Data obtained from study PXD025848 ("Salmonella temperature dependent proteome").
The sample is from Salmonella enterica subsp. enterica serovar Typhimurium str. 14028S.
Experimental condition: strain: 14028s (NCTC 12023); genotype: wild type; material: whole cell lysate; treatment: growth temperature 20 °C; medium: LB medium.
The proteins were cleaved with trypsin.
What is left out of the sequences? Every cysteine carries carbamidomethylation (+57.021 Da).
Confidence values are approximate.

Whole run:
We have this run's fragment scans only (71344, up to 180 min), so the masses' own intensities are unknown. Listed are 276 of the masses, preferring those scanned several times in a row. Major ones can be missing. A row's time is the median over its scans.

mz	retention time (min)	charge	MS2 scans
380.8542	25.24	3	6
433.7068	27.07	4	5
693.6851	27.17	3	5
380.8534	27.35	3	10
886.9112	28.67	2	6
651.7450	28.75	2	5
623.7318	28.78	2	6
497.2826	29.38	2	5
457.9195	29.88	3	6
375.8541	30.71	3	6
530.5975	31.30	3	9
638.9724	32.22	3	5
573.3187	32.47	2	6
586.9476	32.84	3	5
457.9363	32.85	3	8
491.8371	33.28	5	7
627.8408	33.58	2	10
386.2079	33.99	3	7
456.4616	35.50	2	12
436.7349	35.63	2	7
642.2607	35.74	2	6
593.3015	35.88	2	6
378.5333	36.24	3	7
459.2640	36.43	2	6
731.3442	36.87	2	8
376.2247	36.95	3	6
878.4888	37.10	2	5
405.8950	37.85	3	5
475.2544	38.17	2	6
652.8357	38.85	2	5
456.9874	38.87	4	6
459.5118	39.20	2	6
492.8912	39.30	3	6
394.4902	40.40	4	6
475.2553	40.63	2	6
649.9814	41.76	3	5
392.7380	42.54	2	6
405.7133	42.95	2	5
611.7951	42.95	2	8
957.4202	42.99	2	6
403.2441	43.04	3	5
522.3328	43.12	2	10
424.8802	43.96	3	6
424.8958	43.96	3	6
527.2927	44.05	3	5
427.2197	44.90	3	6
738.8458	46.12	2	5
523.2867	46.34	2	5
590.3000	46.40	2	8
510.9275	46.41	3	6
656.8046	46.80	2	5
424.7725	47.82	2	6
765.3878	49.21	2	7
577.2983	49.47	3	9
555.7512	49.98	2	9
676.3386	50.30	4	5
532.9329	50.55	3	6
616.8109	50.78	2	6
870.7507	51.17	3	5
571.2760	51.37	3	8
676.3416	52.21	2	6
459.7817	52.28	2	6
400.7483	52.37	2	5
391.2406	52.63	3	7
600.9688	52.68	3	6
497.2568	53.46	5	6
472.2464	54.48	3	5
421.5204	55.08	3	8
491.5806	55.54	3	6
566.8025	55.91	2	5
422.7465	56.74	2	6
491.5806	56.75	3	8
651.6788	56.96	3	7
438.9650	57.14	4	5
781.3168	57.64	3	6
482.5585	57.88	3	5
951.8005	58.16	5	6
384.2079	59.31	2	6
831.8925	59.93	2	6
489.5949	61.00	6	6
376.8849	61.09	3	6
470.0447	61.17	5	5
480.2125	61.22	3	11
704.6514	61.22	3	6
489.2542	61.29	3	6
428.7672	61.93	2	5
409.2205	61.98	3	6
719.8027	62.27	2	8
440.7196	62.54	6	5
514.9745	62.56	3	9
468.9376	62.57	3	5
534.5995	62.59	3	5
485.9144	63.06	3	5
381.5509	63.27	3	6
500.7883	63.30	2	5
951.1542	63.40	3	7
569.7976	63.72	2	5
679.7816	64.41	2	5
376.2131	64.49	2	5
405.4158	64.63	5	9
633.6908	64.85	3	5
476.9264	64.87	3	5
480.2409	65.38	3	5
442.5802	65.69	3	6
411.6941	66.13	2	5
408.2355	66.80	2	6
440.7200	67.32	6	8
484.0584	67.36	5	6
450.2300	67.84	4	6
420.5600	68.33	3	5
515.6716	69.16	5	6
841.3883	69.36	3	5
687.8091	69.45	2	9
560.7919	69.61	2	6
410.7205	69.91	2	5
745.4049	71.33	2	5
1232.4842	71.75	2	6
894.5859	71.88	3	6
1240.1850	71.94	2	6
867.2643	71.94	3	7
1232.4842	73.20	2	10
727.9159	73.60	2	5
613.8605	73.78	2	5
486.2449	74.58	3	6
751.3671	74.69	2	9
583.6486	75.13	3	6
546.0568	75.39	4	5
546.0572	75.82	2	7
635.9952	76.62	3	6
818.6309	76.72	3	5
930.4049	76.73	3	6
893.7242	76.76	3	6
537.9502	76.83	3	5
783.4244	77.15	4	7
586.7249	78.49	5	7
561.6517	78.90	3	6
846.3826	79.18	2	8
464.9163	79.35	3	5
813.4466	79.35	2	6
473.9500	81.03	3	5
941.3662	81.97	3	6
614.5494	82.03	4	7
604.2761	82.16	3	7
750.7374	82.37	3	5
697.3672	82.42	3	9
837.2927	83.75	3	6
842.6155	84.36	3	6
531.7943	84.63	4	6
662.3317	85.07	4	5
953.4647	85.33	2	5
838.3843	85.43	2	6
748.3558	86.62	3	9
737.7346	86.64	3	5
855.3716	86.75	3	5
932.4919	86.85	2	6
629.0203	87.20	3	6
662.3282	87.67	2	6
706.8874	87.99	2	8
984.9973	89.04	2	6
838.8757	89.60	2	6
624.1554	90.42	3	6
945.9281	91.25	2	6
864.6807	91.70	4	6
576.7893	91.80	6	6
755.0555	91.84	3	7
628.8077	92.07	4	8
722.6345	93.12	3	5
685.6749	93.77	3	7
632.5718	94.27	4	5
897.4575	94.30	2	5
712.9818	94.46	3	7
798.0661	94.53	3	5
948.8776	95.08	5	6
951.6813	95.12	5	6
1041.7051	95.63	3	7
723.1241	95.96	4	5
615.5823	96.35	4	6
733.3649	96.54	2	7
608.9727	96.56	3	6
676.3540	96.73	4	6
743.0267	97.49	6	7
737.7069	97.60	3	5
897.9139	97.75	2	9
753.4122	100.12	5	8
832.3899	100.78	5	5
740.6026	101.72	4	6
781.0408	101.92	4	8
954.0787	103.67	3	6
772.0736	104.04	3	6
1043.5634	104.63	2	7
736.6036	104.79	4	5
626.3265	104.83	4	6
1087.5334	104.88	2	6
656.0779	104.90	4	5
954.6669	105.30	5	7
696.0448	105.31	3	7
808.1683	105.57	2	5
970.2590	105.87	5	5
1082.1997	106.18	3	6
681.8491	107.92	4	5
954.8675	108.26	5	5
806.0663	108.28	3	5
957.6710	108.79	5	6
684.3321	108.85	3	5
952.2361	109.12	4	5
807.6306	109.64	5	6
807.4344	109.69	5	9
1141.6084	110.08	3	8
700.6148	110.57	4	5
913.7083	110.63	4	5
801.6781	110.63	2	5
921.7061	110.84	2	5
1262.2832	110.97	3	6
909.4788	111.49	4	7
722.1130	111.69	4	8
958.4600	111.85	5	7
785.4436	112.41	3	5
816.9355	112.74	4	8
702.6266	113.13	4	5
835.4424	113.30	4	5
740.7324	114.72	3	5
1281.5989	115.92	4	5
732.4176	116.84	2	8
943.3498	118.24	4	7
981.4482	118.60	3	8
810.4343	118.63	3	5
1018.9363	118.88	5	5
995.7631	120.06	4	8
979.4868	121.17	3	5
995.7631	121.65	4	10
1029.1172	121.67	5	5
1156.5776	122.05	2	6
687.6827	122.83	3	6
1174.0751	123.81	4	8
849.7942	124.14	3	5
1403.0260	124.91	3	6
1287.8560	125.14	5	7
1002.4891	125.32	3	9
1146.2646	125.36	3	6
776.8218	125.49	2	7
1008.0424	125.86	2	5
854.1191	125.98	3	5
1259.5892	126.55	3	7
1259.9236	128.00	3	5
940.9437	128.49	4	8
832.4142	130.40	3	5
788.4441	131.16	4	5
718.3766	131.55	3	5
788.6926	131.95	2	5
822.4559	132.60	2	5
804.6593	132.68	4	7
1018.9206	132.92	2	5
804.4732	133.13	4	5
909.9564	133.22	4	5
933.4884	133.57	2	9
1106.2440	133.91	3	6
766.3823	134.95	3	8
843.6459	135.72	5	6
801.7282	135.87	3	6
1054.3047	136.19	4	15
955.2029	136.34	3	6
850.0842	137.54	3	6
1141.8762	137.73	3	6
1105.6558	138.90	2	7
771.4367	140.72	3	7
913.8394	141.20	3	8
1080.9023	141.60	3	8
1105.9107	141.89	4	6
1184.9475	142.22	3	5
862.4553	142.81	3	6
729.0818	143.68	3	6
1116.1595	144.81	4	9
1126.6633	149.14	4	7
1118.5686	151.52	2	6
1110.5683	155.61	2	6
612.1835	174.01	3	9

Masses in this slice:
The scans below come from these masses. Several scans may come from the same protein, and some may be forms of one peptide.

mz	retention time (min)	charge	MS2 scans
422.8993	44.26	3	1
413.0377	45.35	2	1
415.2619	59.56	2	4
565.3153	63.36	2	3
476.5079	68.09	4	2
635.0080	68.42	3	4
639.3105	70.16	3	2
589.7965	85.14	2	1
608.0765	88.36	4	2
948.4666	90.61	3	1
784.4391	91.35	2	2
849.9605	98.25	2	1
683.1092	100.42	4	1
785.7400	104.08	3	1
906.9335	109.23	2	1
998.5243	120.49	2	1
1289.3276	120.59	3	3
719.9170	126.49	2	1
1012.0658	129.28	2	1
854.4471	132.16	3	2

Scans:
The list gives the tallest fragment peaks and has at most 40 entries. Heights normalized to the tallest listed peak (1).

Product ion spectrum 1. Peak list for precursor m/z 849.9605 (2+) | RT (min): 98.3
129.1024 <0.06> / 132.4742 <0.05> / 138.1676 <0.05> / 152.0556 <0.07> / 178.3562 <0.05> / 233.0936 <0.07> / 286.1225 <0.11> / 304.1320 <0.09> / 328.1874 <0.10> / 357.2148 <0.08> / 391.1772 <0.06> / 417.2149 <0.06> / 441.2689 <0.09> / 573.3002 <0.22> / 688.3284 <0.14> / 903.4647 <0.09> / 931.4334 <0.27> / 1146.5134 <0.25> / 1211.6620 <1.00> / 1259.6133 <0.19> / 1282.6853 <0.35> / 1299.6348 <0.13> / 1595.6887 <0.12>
Suggested sequence: MTAIAPVITIDGPSGAGK (high, 90%)
Protein: Cytidylate kinase (cmk, Q8ZQC4)
Identified fragments: 1211.6620 (y13); 1282.6853 (y14); 573.3002 (y7); 688.3284 (y8); 286.1225 (b3-H2O); 304.1320 (b3); 357.2148 (int(TAIA)); 233.0936 (b2); 129.1024 (y1-H2O); 417.2149 (b4)

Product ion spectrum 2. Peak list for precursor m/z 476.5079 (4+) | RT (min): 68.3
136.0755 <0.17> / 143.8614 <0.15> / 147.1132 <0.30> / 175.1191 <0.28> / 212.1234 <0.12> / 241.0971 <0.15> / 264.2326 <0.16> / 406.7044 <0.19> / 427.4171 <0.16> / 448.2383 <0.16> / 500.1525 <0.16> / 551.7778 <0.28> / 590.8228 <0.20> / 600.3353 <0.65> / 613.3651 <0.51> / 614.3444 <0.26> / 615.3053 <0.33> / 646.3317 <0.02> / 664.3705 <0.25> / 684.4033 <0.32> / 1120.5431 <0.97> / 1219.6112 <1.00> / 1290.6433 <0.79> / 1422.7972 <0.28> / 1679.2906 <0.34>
Suggested sequence: LRITEAVCRGAVETAEK (high, 90%)
Protein: Pyruvate kinase I (pykF, P77983)
Identified fragments: 1219.6112 (y11); 1120.5431 (y10); 1290.6433 (y12); 613.3651 (b5); 684.4033 (b6); 147.1132 (y1); 551.7778 (y10-H2O²⁺); 614.3444 (b11²⁺); 448.2383 (y4)

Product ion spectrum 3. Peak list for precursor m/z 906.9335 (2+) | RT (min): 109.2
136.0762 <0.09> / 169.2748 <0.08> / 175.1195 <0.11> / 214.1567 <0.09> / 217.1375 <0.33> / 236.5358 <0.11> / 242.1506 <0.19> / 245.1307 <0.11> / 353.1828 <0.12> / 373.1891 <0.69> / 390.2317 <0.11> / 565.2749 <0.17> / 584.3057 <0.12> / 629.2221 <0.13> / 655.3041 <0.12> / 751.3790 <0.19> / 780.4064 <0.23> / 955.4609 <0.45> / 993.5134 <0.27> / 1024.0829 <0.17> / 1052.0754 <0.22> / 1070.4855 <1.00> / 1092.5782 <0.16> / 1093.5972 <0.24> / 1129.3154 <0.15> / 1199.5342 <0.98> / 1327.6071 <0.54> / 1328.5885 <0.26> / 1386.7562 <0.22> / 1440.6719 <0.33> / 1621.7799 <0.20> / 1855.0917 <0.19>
Suggested sequence: MLQLQEDGFSVNFER (very high, 99%)
Protein: Cytidylate kinase (cmk, Q8ZQC4) (or a close relative)
Identified fragments: 1070.4855 (y9); 1199.5342 (y10); 373.1891 (b3); 1327.6071 (y11); 955.4609 (y8); 217.1375 (a2); 1440.6719 (y12); 242.1506 (int(LQ)); 751.3790 (y6); 565.2749 (y4); 655.3041 (y11-H2O²⁺); 175.1195 (y1); 245.1307 (b2); 214.1567 (int(LQ-CO))
Probably mixed in: RVVYDFVNVIQGDATLNQALIKDK (3+), giving 390.2317 (y3); 780.4064 (b6); 993.5134 (b8); 1092.5782 (b9); 1386.7562 (y13)

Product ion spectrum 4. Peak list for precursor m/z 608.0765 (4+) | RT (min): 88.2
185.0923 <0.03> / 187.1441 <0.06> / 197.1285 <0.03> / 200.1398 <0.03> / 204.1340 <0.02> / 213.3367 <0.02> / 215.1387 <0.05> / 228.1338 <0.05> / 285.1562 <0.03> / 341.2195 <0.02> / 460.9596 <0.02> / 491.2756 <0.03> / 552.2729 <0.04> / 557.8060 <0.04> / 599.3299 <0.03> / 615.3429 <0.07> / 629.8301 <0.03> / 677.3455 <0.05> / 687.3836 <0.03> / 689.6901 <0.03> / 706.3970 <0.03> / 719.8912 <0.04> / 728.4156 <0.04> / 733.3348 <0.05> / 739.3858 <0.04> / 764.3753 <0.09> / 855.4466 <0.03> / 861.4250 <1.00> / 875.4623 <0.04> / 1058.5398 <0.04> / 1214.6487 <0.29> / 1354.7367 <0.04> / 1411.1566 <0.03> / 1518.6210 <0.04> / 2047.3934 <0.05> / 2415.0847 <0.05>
Suggested sequence: LTETDQRITIGLNLPSGEMGRK (high, 90%)
Protein: Aspartate carbamoyltransferase regulatory chain (pyrI, P08421)
Identified fragments: 861.4250 (y8); 764.3753 (y7); 187.1441 (a2); 228.1338 (int(LN)); 215.1387 (b2); 677.3455 (y6); 1058.5398 (b9); 1354.7367 (y13-NH3); 719.8912 (b13-NH3²⁺); 197.1285 (b2-H2O); 200.1398 (int(LN-CO)); 629.8301 (y12²⁺); 491.2756 (y4); 285.1562 (int(GLN)); 185.0923 (int(PS)); 341.2195 (int(LNL))

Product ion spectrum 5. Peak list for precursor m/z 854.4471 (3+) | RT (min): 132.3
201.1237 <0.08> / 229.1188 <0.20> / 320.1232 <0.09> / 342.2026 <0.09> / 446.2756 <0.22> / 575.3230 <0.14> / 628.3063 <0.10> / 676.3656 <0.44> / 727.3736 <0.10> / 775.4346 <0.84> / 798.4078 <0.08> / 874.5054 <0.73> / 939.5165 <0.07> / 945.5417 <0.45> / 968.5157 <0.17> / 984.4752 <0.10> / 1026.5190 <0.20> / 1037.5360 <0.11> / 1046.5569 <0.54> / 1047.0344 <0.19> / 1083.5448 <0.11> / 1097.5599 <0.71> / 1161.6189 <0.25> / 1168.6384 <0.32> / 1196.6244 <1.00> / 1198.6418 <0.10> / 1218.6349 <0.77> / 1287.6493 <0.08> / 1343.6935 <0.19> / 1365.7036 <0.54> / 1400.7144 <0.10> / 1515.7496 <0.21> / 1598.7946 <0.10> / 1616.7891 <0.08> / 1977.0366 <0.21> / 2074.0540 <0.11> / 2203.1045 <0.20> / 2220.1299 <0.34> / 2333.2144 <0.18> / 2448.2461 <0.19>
Suggested sequence: not identified

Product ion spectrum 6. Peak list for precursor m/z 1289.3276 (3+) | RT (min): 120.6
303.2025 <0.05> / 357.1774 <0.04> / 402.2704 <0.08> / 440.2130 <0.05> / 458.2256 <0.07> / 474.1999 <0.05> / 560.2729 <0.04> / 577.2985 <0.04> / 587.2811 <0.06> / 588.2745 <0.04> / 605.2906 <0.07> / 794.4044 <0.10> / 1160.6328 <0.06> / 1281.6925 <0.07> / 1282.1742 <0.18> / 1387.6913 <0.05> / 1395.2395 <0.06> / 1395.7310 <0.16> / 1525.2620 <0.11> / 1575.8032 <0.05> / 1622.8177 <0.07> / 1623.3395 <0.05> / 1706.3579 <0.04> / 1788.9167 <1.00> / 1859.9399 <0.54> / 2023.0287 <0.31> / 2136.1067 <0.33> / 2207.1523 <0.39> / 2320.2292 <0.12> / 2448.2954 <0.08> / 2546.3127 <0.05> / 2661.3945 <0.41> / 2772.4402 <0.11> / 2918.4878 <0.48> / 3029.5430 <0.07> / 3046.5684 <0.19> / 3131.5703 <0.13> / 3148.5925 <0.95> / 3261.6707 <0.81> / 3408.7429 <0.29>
Suggested sequence: IENTFLTEEQVNQLALYAPQATVNRIDNYDVVGK (high, 90%) or IENTFLTDEQINQLALYAPQATVNRIDNYDVVGK (very low, 10%)
More than one peptide fits the precursor and some of the fragments.
Protein: Aspartate carbamoyltransferase regulatory chain (pyrI, P08421)
Identified fragments, taking the likeliest candidate: 1788.9167 (y16); 3148.5925 (y28); 3261.6707 (y29); 1859.9399 (y17); 2918.4878 (y26); 2661.3945 (y24); 2207.1523 (y20); 2136.1067 (y19); 2023.0287 (y18); 3408.7429 (y30); 1395.7310 (y25²⁺ M+1); 3131.5703 (y28-NH3); 2320.2292 (y21); 2772.4402 (y25-NH3); 794.4044 (y7); 2448.2954 (y22); 402.2704 (y4); 1622.8177 (y29-NH3²⁺); 3029.5430 (y27-H2O); 605.2906 (b5); 458.2256 (b4); 1395.2395 (y25²⁺); 587.2811 (b5-H2O); 1160.6328 (y21²⁺); 303.2025 (y3); 440.2130 (b4-H2O); 577.2985 (a5); 357.1774 (b3); 588.2745 (b5-NH3)

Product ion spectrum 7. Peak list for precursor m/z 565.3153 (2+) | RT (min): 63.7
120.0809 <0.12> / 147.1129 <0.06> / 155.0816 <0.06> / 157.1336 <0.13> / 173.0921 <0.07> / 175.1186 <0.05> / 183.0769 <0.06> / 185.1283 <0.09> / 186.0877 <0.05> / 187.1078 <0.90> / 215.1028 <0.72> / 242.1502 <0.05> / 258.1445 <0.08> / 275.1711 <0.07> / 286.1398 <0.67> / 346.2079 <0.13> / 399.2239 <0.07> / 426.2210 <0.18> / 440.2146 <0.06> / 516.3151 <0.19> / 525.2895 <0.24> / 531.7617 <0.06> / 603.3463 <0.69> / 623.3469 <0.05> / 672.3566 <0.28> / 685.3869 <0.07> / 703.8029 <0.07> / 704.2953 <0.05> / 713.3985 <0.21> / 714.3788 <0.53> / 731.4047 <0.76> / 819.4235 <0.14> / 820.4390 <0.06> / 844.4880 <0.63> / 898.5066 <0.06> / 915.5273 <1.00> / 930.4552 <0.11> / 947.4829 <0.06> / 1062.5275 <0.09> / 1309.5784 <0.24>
Suggested sequence: DVALQSGLAQK (very high, 99%)
Protein: Pyruvate kinase I (pykF, P77983)
Identified fragments: 915.5273 (y9); 187.1078 (a2); 731.4047 (y7); 215.1028 (b2); 603.3463 (y6); 286.1398 (b3); 844.4880 (y8); 714.3788 (y7-NH3); 713.3985 (y7-H2O); 516.3151 (y5); 157.1336 (int(AL-CO)); 346.2079 (y3); 185.1283 (int(AL)); 258.1445 (a3); 399.2239 (b4); 275.1711 (y2); 147.1129 (y1); 898.5066 (y9-NH3); 242.1502 (int(LQ))
Probably mixed in: EAANSCDQFFVNHR (3+), giving 175.1186 (y1); 426.2210 (y3); 525.2895 (y4); 672.3566 (y5); 819.4235 (y6); 947.4829 (y7); 1309.5784 (y10)

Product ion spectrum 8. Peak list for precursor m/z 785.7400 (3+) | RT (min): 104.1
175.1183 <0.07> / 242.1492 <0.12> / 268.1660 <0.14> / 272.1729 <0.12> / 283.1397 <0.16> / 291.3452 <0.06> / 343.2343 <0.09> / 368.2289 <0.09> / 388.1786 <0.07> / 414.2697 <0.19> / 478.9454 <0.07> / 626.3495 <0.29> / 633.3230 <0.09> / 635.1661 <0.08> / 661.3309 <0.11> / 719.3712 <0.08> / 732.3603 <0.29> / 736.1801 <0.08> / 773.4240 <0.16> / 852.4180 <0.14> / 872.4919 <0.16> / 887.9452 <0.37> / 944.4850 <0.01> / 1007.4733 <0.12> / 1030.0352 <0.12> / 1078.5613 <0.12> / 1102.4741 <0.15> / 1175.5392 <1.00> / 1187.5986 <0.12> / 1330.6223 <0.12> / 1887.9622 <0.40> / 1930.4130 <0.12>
Suggested sequence: EAPGLIADGRDMGTVVFPDAPVK (high, 90%)
Protein: Cytidylate kinase (cmk, Q8ZQC4)
Identified fragments: 1887.9622 (y18); 887.9452 (y17²⁺); 626.3495 (y6); 414.2697 (y4); 773.4240 (y7); 872.4919 (y8); 268.1660 (int(PGL)); 852.4180 (y16²⁺); 343.2343 (y3); 944.4850 (y18²⁺)

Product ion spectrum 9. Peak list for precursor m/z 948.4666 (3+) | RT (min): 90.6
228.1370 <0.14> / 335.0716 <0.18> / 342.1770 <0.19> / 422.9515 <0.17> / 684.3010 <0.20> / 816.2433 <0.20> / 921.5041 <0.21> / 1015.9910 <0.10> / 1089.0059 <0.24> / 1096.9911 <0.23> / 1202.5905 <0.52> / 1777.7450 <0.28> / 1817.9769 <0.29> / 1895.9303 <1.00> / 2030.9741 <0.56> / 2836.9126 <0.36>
Suggested sequence: INNVLVCPNSNCISHAEPVSSSFAVK (low, 60%)
Protein: Aspartate carbamoyltransferase regulatory chain (pyrI, P08421), if the peptide is right
Identified fragments: 2030.9741 (y19); 921.5041 (y9); 342.1770 (b3); 228.1370 (b2); 1015.9910 (y19²⁺)

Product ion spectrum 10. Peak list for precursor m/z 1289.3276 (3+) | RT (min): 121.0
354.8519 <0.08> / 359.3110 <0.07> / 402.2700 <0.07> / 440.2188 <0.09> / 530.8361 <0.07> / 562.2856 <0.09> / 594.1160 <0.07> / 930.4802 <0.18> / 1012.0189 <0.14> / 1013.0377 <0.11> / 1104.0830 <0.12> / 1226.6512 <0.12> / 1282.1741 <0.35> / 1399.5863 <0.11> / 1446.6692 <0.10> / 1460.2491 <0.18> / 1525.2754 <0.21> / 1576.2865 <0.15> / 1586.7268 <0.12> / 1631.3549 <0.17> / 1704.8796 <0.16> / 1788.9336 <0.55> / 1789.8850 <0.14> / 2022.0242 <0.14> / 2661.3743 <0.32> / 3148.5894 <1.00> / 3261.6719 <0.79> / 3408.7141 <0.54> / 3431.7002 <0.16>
Suggested sequence: IENTFLTEEQVNQLALYAPQATVNRIDNYDVVGK (low, 50%) or IENTFLTDEQINQLALYAPQATVNRIDNYDVVGK (low, 40%)
More than one peptide fits the precursor and some of the fragments.
Protein: Aspartate carbamoyltransferase regulatory chain (pyrI, P08421), if the peptide is right
Identified fragments, taking the likeliest candidate: 3148.5894 (y28); 3261.6719 (y29); 1788.9336 (y16); 3408.7141 (y30); 2661.3743 (y24); 930.4802 (y17²⁺); 1631.3549 (y29²⁺); 1704.8796 (y30²⁺); 1012.0189 (y18²⁺); 1104.0830 (y20²⁺); 440.2188 (b4-H2O); 402.2700 (y4)

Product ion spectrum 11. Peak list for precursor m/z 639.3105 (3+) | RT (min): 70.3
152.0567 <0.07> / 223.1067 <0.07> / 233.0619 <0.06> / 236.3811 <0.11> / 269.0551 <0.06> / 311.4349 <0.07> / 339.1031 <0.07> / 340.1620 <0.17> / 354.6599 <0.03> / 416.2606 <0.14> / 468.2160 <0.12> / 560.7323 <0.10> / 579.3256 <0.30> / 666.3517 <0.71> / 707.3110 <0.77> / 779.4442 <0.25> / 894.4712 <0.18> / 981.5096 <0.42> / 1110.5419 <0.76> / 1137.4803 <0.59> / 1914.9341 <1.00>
Suggested sequence: N[Deamidated]GGKPDHVESDISYAVAR (moderate, 75%)
Protein: Inner membrane protein (cigR, A0A0F6B8R7), if the peptide is right
Identified fragments: 707.3110 (b7); 1110.5419 (y10); 666.3517 (y6); 1137.4803 (b11); 981.5096 (y9); 579.3256 (y5); 779.4442 (y7); 894.4712 (y8); 340.1620 (b4-H2O); 416.2606 (y4); 468.2160 (b9²⁺); 560.7323 (b11-NH3²⁺)

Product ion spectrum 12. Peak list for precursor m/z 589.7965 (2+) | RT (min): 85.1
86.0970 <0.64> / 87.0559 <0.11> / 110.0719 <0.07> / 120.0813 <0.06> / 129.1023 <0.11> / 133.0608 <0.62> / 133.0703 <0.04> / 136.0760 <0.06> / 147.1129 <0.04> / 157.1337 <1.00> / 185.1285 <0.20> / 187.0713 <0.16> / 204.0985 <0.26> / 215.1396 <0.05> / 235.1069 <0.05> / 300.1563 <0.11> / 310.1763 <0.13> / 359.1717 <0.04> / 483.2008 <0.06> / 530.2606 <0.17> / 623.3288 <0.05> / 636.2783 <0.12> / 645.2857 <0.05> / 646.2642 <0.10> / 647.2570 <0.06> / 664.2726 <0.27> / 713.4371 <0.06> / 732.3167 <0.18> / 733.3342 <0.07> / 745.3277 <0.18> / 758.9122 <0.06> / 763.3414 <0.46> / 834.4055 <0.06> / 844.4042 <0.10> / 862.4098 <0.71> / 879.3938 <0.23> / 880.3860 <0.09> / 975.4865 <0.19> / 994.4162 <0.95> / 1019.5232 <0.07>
Suggested sequence: EFSHYVVLAN (very high, 99%)
Protein: Aspartate carbamoyltransferase regulatory chain (pyrI, P08421)
Identified fragments: 862.4098 (b7); 86.0970 (L/I immonium); 133.0608 (y1); 763.3414 (b6); 664.2726 (b5); 204.0985 (y2); 975.4865 (b8); 745.3277 (b6-H2O); 187.0713 (y2-NH3); 636.2783 (a5); 300.1563 (y3-NH3); 87.0559 (N immonium); 844.4042 (b7-H2O); 646.2642 (b5-H2O); 110.0719 (H immonium); 120.0813 (F immonium); 483.2008 (b4-H2O); 136.0760 (Y immonium); 235.1069 (int(FS))
Probably mixed in: AIDFSDGYYK (2+), giving 147.1129 (y1); 185.1285 (b2); 310.1763 (y2); 530.2606 (y4); 645.2857 (y5); 732.3167 (y6); 879.3938 (y7); 994.4162 (y8)

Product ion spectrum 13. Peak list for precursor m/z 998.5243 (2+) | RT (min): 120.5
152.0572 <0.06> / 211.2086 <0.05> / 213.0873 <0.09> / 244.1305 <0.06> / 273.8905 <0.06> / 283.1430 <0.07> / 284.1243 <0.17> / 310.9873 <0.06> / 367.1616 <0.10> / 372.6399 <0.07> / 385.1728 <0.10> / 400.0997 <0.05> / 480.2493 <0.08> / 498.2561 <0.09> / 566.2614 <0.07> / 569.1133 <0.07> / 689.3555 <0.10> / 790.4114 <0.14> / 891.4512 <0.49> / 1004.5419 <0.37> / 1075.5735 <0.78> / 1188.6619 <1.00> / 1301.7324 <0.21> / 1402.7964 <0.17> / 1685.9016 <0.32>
Suggested sequence: YFPDATILALTTNEVTAR (very high, 99%)
Protein: Pyruvate kinase I (pykF, P77983)
Identified fragments: 1188.6619 (y11); 1075.5735 (y10); 891.4512 (y8); 1004.5419 (y9); 1685.9016 (y16); 1301.7324 (y12); 1402.7964 (y13); 284.1243 (int(PDA)); 790.4114 (y7); 385.1728 (int(PDAT)); 689.3555 (y6); 213.0873 (int(PD)); 498.2561 (int(PDATI)); 283.1430 (a2)

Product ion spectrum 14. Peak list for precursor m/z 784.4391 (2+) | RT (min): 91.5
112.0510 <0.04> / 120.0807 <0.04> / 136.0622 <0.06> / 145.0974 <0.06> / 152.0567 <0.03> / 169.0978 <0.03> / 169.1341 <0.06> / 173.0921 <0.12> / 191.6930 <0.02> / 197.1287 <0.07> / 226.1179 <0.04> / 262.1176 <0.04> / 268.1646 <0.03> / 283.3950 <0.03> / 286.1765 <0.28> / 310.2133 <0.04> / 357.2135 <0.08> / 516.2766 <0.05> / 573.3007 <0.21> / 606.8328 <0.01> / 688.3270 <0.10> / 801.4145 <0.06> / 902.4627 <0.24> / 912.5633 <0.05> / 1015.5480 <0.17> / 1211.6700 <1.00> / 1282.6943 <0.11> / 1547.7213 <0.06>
Compared with scan 1, this peptide measures about 131.04 Da lighter. The peaks in common include scan 1's y7, y8, y13 and y14. Shifted by that mass: scan 1's b3 to 173.0921 (b2 here), b4 to 286.1765 (b3 here).
Suggested sequence: TAIAPVITIDGPSGAGK (very high, 99%)
Protein: Cytidylate kinase (cmk, Q8ZQC4)
Identified fragments: 1211.6700 (y13); 286.1765 (b3); 902.4627 (y10); 573.3007 (y7); 1015.5480 (y11); 173.0921 (b2); 1282.6943 (y14); 688.3270 (y8); 357.2135 (b4); 197.1287 (int(PV)); 801.4145 (y9); 145.0974 (a2); 169.1341 (int(PV-CO)); 516.2766 (y6); 310.2133 (int(PVI)); 268.1646 (b3-H2O); 169.0978 (int(AP))

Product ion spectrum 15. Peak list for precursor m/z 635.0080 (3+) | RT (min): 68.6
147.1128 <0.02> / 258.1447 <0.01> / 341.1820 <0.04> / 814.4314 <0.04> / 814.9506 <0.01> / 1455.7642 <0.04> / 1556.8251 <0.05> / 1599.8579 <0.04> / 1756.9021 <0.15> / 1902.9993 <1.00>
Suggested sequence: LRITEAVCRGAVETAEK (high, 90%)
Protein: Pyruvate kinase I (pykF, P77983)
Identified fragments: 1902.9993 (precursor); 1756.9021 (b16); 1556.8251 (b14); 1455.7642 (b13); 814.4314 (b15²⁺); 147.1128 (y1); 258.1447 (y2-H2O)

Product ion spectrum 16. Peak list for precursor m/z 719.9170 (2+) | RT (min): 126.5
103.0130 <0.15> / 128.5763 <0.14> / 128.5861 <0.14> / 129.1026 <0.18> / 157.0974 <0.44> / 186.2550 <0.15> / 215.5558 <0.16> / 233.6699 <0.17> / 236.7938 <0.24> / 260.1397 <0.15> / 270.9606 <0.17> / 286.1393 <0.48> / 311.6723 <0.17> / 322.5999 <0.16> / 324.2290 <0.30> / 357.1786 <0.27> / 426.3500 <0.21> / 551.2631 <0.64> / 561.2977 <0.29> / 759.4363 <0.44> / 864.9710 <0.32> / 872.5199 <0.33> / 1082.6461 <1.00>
Suggested sequence: [Carbamyl]-LEAPLIVVATQGGK (low, 40%)
Protein: Pyruvate kinase I (pykF, P77983), if the peptide is right
Identified fragments: 1082.6461 (y11); 286.1393 (b2); 759.4363 (y8); 157.0974 (b1); 872.5199 (y9); 324.2290 (int(PLI)); 561.2977 (y6); 357.1786 (b3); 129.1026 (a1)

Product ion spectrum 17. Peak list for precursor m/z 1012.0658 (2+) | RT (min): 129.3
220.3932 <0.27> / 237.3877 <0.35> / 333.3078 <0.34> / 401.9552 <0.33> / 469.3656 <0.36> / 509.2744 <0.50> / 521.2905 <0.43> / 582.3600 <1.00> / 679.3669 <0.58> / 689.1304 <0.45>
Suggested sequence: [Gln->pyro-Glu]-QLAVNLGLTGYQSLPPGIAK (low, 60%)
Protein: Inner membrane protein (cigR, A0A0F6B8R7), if the peptide is right
Identified fragments: 582.3600 (y6); 679.3669 (b7); 509.2744 (b5)

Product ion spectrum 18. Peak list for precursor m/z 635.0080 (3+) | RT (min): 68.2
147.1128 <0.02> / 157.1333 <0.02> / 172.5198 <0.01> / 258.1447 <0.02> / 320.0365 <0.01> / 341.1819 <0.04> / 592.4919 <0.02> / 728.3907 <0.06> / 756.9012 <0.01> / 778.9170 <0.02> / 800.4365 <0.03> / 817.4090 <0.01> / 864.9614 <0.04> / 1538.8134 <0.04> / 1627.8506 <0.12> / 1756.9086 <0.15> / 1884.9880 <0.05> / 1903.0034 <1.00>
Suggested sequence: LRITEAVCRGAVETAEK (high, 90%)
Protein: Pyruvate kinase I (pykF, P77983)
Identified fragments: 1903.0034 (precursor); 1756.9086 (b16); 1627.8506 (b15); 728.3907 (b13²⁺); 1538.8134 (b14-H2O); 147.1128 (y1); 778.9170 (b14²⁺); 258.1447 (y2-H2O); 817.4090 (y15²⁺)

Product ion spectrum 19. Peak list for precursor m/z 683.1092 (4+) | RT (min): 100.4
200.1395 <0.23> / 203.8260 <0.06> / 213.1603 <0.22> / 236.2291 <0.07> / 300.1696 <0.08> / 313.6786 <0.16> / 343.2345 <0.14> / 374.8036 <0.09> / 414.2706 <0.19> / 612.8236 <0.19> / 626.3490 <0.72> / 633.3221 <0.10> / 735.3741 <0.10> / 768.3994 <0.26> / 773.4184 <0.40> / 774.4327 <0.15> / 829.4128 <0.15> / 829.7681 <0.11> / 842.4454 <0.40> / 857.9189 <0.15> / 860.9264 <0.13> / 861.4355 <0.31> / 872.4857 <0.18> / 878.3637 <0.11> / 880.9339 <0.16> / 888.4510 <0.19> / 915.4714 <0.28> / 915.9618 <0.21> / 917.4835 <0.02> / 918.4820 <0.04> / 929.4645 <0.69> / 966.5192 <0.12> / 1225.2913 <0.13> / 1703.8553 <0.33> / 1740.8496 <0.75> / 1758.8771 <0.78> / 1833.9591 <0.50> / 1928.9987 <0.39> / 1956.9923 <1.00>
Compared with scan 8, the neutral mass is about 374.21 Da heavier. Shared peaks include scan 8's y3, y4, y6, y7 and y8.
Suggested sequence: AFREAPGLIADGRDMGTVVFPDAPVK (high, 90%)
Protein: Cytidylate kinase (cmk, Q8ZQC4)
Identified fragments: 1956.9923 (b19); 1740.8496 (b17-H2O); 626.3490 (y6); 929.4645 (b18²⁺); 773.4184 (y7); 842.4454 (b8); 1928.9987 (a19); 1703.8553 (y16); 414.2706 (y4); 872.4857 (y8); 313.6786 (y6²⁺); 829.4128 (b16²⁺); 343.2345 (y3); 735.3741 (b14²⁺)

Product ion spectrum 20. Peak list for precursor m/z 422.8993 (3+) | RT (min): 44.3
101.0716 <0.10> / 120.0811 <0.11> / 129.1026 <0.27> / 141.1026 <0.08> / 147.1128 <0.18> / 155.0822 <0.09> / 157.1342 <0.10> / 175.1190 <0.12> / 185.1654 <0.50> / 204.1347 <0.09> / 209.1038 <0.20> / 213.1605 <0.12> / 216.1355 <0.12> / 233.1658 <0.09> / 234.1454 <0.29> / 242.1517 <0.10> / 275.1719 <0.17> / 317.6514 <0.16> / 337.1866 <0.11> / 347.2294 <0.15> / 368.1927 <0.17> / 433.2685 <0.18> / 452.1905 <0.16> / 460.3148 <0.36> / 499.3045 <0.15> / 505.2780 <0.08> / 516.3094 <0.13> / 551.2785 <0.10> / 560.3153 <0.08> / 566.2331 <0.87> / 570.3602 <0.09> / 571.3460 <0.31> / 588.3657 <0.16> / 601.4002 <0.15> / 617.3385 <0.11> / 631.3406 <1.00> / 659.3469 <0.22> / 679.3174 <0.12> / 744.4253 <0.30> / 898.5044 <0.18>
Suggested sequence: AHGGENIQIISK (very high, 99%)
Protein: Pyruvate kinase I (pykF, P77983)
Identified fragments: 566.2331 (b6); 460.3148 (y4); 571.3460 (y5-NH3); 234.1454 (y2); 129.1026 (y1-H2O); 209.1038 (b2); 147.1128 (y1); 452.1905 (b5); 347.2294 (y3); 679.3174 (b7); 216.1355 (y2-H2O); 101.0716 (Q immonium); 570.3602 (y5-H2O)

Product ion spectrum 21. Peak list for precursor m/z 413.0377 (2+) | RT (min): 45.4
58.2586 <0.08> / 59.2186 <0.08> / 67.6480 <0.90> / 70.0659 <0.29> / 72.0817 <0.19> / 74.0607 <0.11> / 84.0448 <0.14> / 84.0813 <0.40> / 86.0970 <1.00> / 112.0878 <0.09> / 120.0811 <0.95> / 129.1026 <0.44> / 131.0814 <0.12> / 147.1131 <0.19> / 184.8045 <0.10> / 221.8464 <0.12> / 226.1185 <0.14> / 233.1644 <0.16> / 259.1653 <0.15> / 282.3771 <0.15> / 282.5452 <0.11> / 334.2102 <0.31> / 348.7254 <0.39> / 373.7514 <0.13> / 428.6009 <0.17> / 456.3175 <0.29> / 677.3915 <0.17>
Suggested sequence: no confident match

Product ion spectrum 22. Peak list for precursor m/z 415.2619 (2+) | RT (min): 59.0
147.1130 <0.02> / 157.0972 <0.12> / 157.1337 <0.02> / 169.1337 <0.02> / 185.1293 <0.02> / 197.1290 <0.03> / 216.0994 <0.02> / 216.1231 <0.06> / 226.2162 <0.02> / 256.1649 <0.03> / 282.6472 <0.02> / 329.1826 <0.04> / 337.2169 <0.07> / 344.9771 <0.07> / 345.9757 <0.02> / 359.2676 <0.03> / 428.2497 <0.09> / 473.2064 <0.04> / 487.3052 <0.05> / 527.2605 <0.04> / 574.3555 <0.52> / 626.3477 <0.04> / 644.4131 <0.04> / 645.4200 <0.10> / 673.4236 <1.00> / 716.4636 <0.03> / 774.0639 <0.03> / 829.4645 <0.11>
Suggested sequence: GVVSQLVK (very high, 98%)
Protein: Pyruvate kinase I (pykF, P77983)
Identified fragments: 673.4236 (y6); 574.3555 (y5); 157.0972 (b2); 428.2497 (int(VSQL)); 337.2169 (y6²⁺); 329.1826 (int(SQL)); 256.1649 (b3); 359.2676 (y3); 147.1130 (y1); 216.0994 (int(SQ))

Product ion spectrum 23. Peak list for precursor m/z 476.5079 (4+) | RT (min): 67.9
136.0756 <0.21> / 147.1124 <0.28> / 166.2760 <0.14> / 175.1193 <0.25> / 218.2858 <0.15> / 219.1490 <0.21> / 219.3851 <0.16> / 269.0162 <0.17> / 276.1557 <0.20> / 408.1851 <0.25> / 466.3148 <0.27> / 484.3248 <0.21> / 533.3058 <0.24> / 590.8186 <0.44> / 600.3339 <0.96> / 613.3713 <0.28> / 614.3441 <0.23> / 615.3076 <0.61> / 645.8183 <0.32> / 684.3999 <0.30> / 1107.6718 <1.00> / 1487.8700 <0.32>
The same precursor as scan 2 and at about the same time. Recurring here: scan 2's b5, b6, b11²⁺ and y1.
Suggested sequence: LRITEAVCRGAVETAEK (high, 90%)
Protein: Pyruvate kinase I (pykF, P77983)
Identified fragments: 645.8183 (y12²⁺); 684.3999 (b6); 613.3713 (b5); 147.1124 (y1); 466.3148 (b4-H2O); 614.3441 (b11²⁺); 484.3248 (b4); 276.1557 (y2)

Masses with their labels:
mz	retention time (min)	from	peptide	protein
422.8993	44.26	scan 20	AHGGENIQIISK	pykF
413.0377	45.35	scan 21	unknown	-
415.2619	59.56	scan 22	GVVSQLVK	pykF
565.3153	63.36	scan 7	DVALQSGLAQK	pykF
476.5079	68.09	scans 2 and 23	LRITEAVCRGAVETAEK	pykF
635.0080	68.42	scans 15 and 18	LRITEAVCRGAVETAEK	pykF
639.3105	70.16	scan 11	N[Deamidated]GGKPDHVESDISYAVAR (uncertain)	cigR, if the peptide is right
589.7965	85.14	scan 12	EFSHYVVLAN	pyrI
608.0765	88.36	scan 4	LTETDQRITIGLNLPSGEMGRK	pyrI
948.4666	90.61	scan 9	INNVLVCPNSNCISHAEPVSSSFAVK (uncertain)	pyrI, if the peptide is right
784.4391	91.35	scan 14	TAIAPVITIDGPSGAGK	cmk
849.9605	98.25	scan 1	MTAIAPVITIDGPSGAGK	cmk
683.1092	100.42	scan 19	AFREAPGLIADGRDMGTVVFPDAPVK	cmk
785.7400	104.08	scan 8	EAPGLIADGRDMGTVVFPDAPVK	cmk
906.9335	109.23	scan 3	MLQLQEDGFSVNFER	cmk (or a close relative)
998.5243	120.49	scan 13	YFPDATILALTTNEVTAR	pykF
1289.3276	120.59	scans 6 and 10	IENTFLTEEQVNQLALYAPQATVNRIDNYDVVGK	pyrI
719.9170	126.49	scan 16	[Carbamyl]-LEAPLIVVATQGGK (only a guess)	pykF, if the peptide is right
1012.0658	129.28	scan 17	[Gln->pyro-Glu]-QLAVNLGLTGYQSLPPGIAK (uncertain)	cigR, if the peptide is right
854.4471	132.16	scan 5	unknown	-

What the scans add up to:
- Scans 1, 3, 8, 14 and 19: 5 peptides of Cytidylate kinase (cmk, Q8ZQC4). These scans cover residues 1-18, 119-144 and 159-173 of its 227 residues. 1 of the peptides could also come from a close relative.
- Scans 2, 7, 13, 15, 18, 20, 22 and 23: 5 peptides of Pyruvate kinase I (pykF, P77983). These scans cover residues 209-220, 352-368, 390-407, 414-421 and 435-445 of its 470 residues. Scan 16 may belong here too.
- Scans 4, 6 and 12: 3 peptides of Aspartate carbamoyltransferase regulatory chain (pyrI, P08421). These scans cover residues 35-56, 61-94 and 144-153 of its 153 residues. Scans 9 and 10 may belong here too.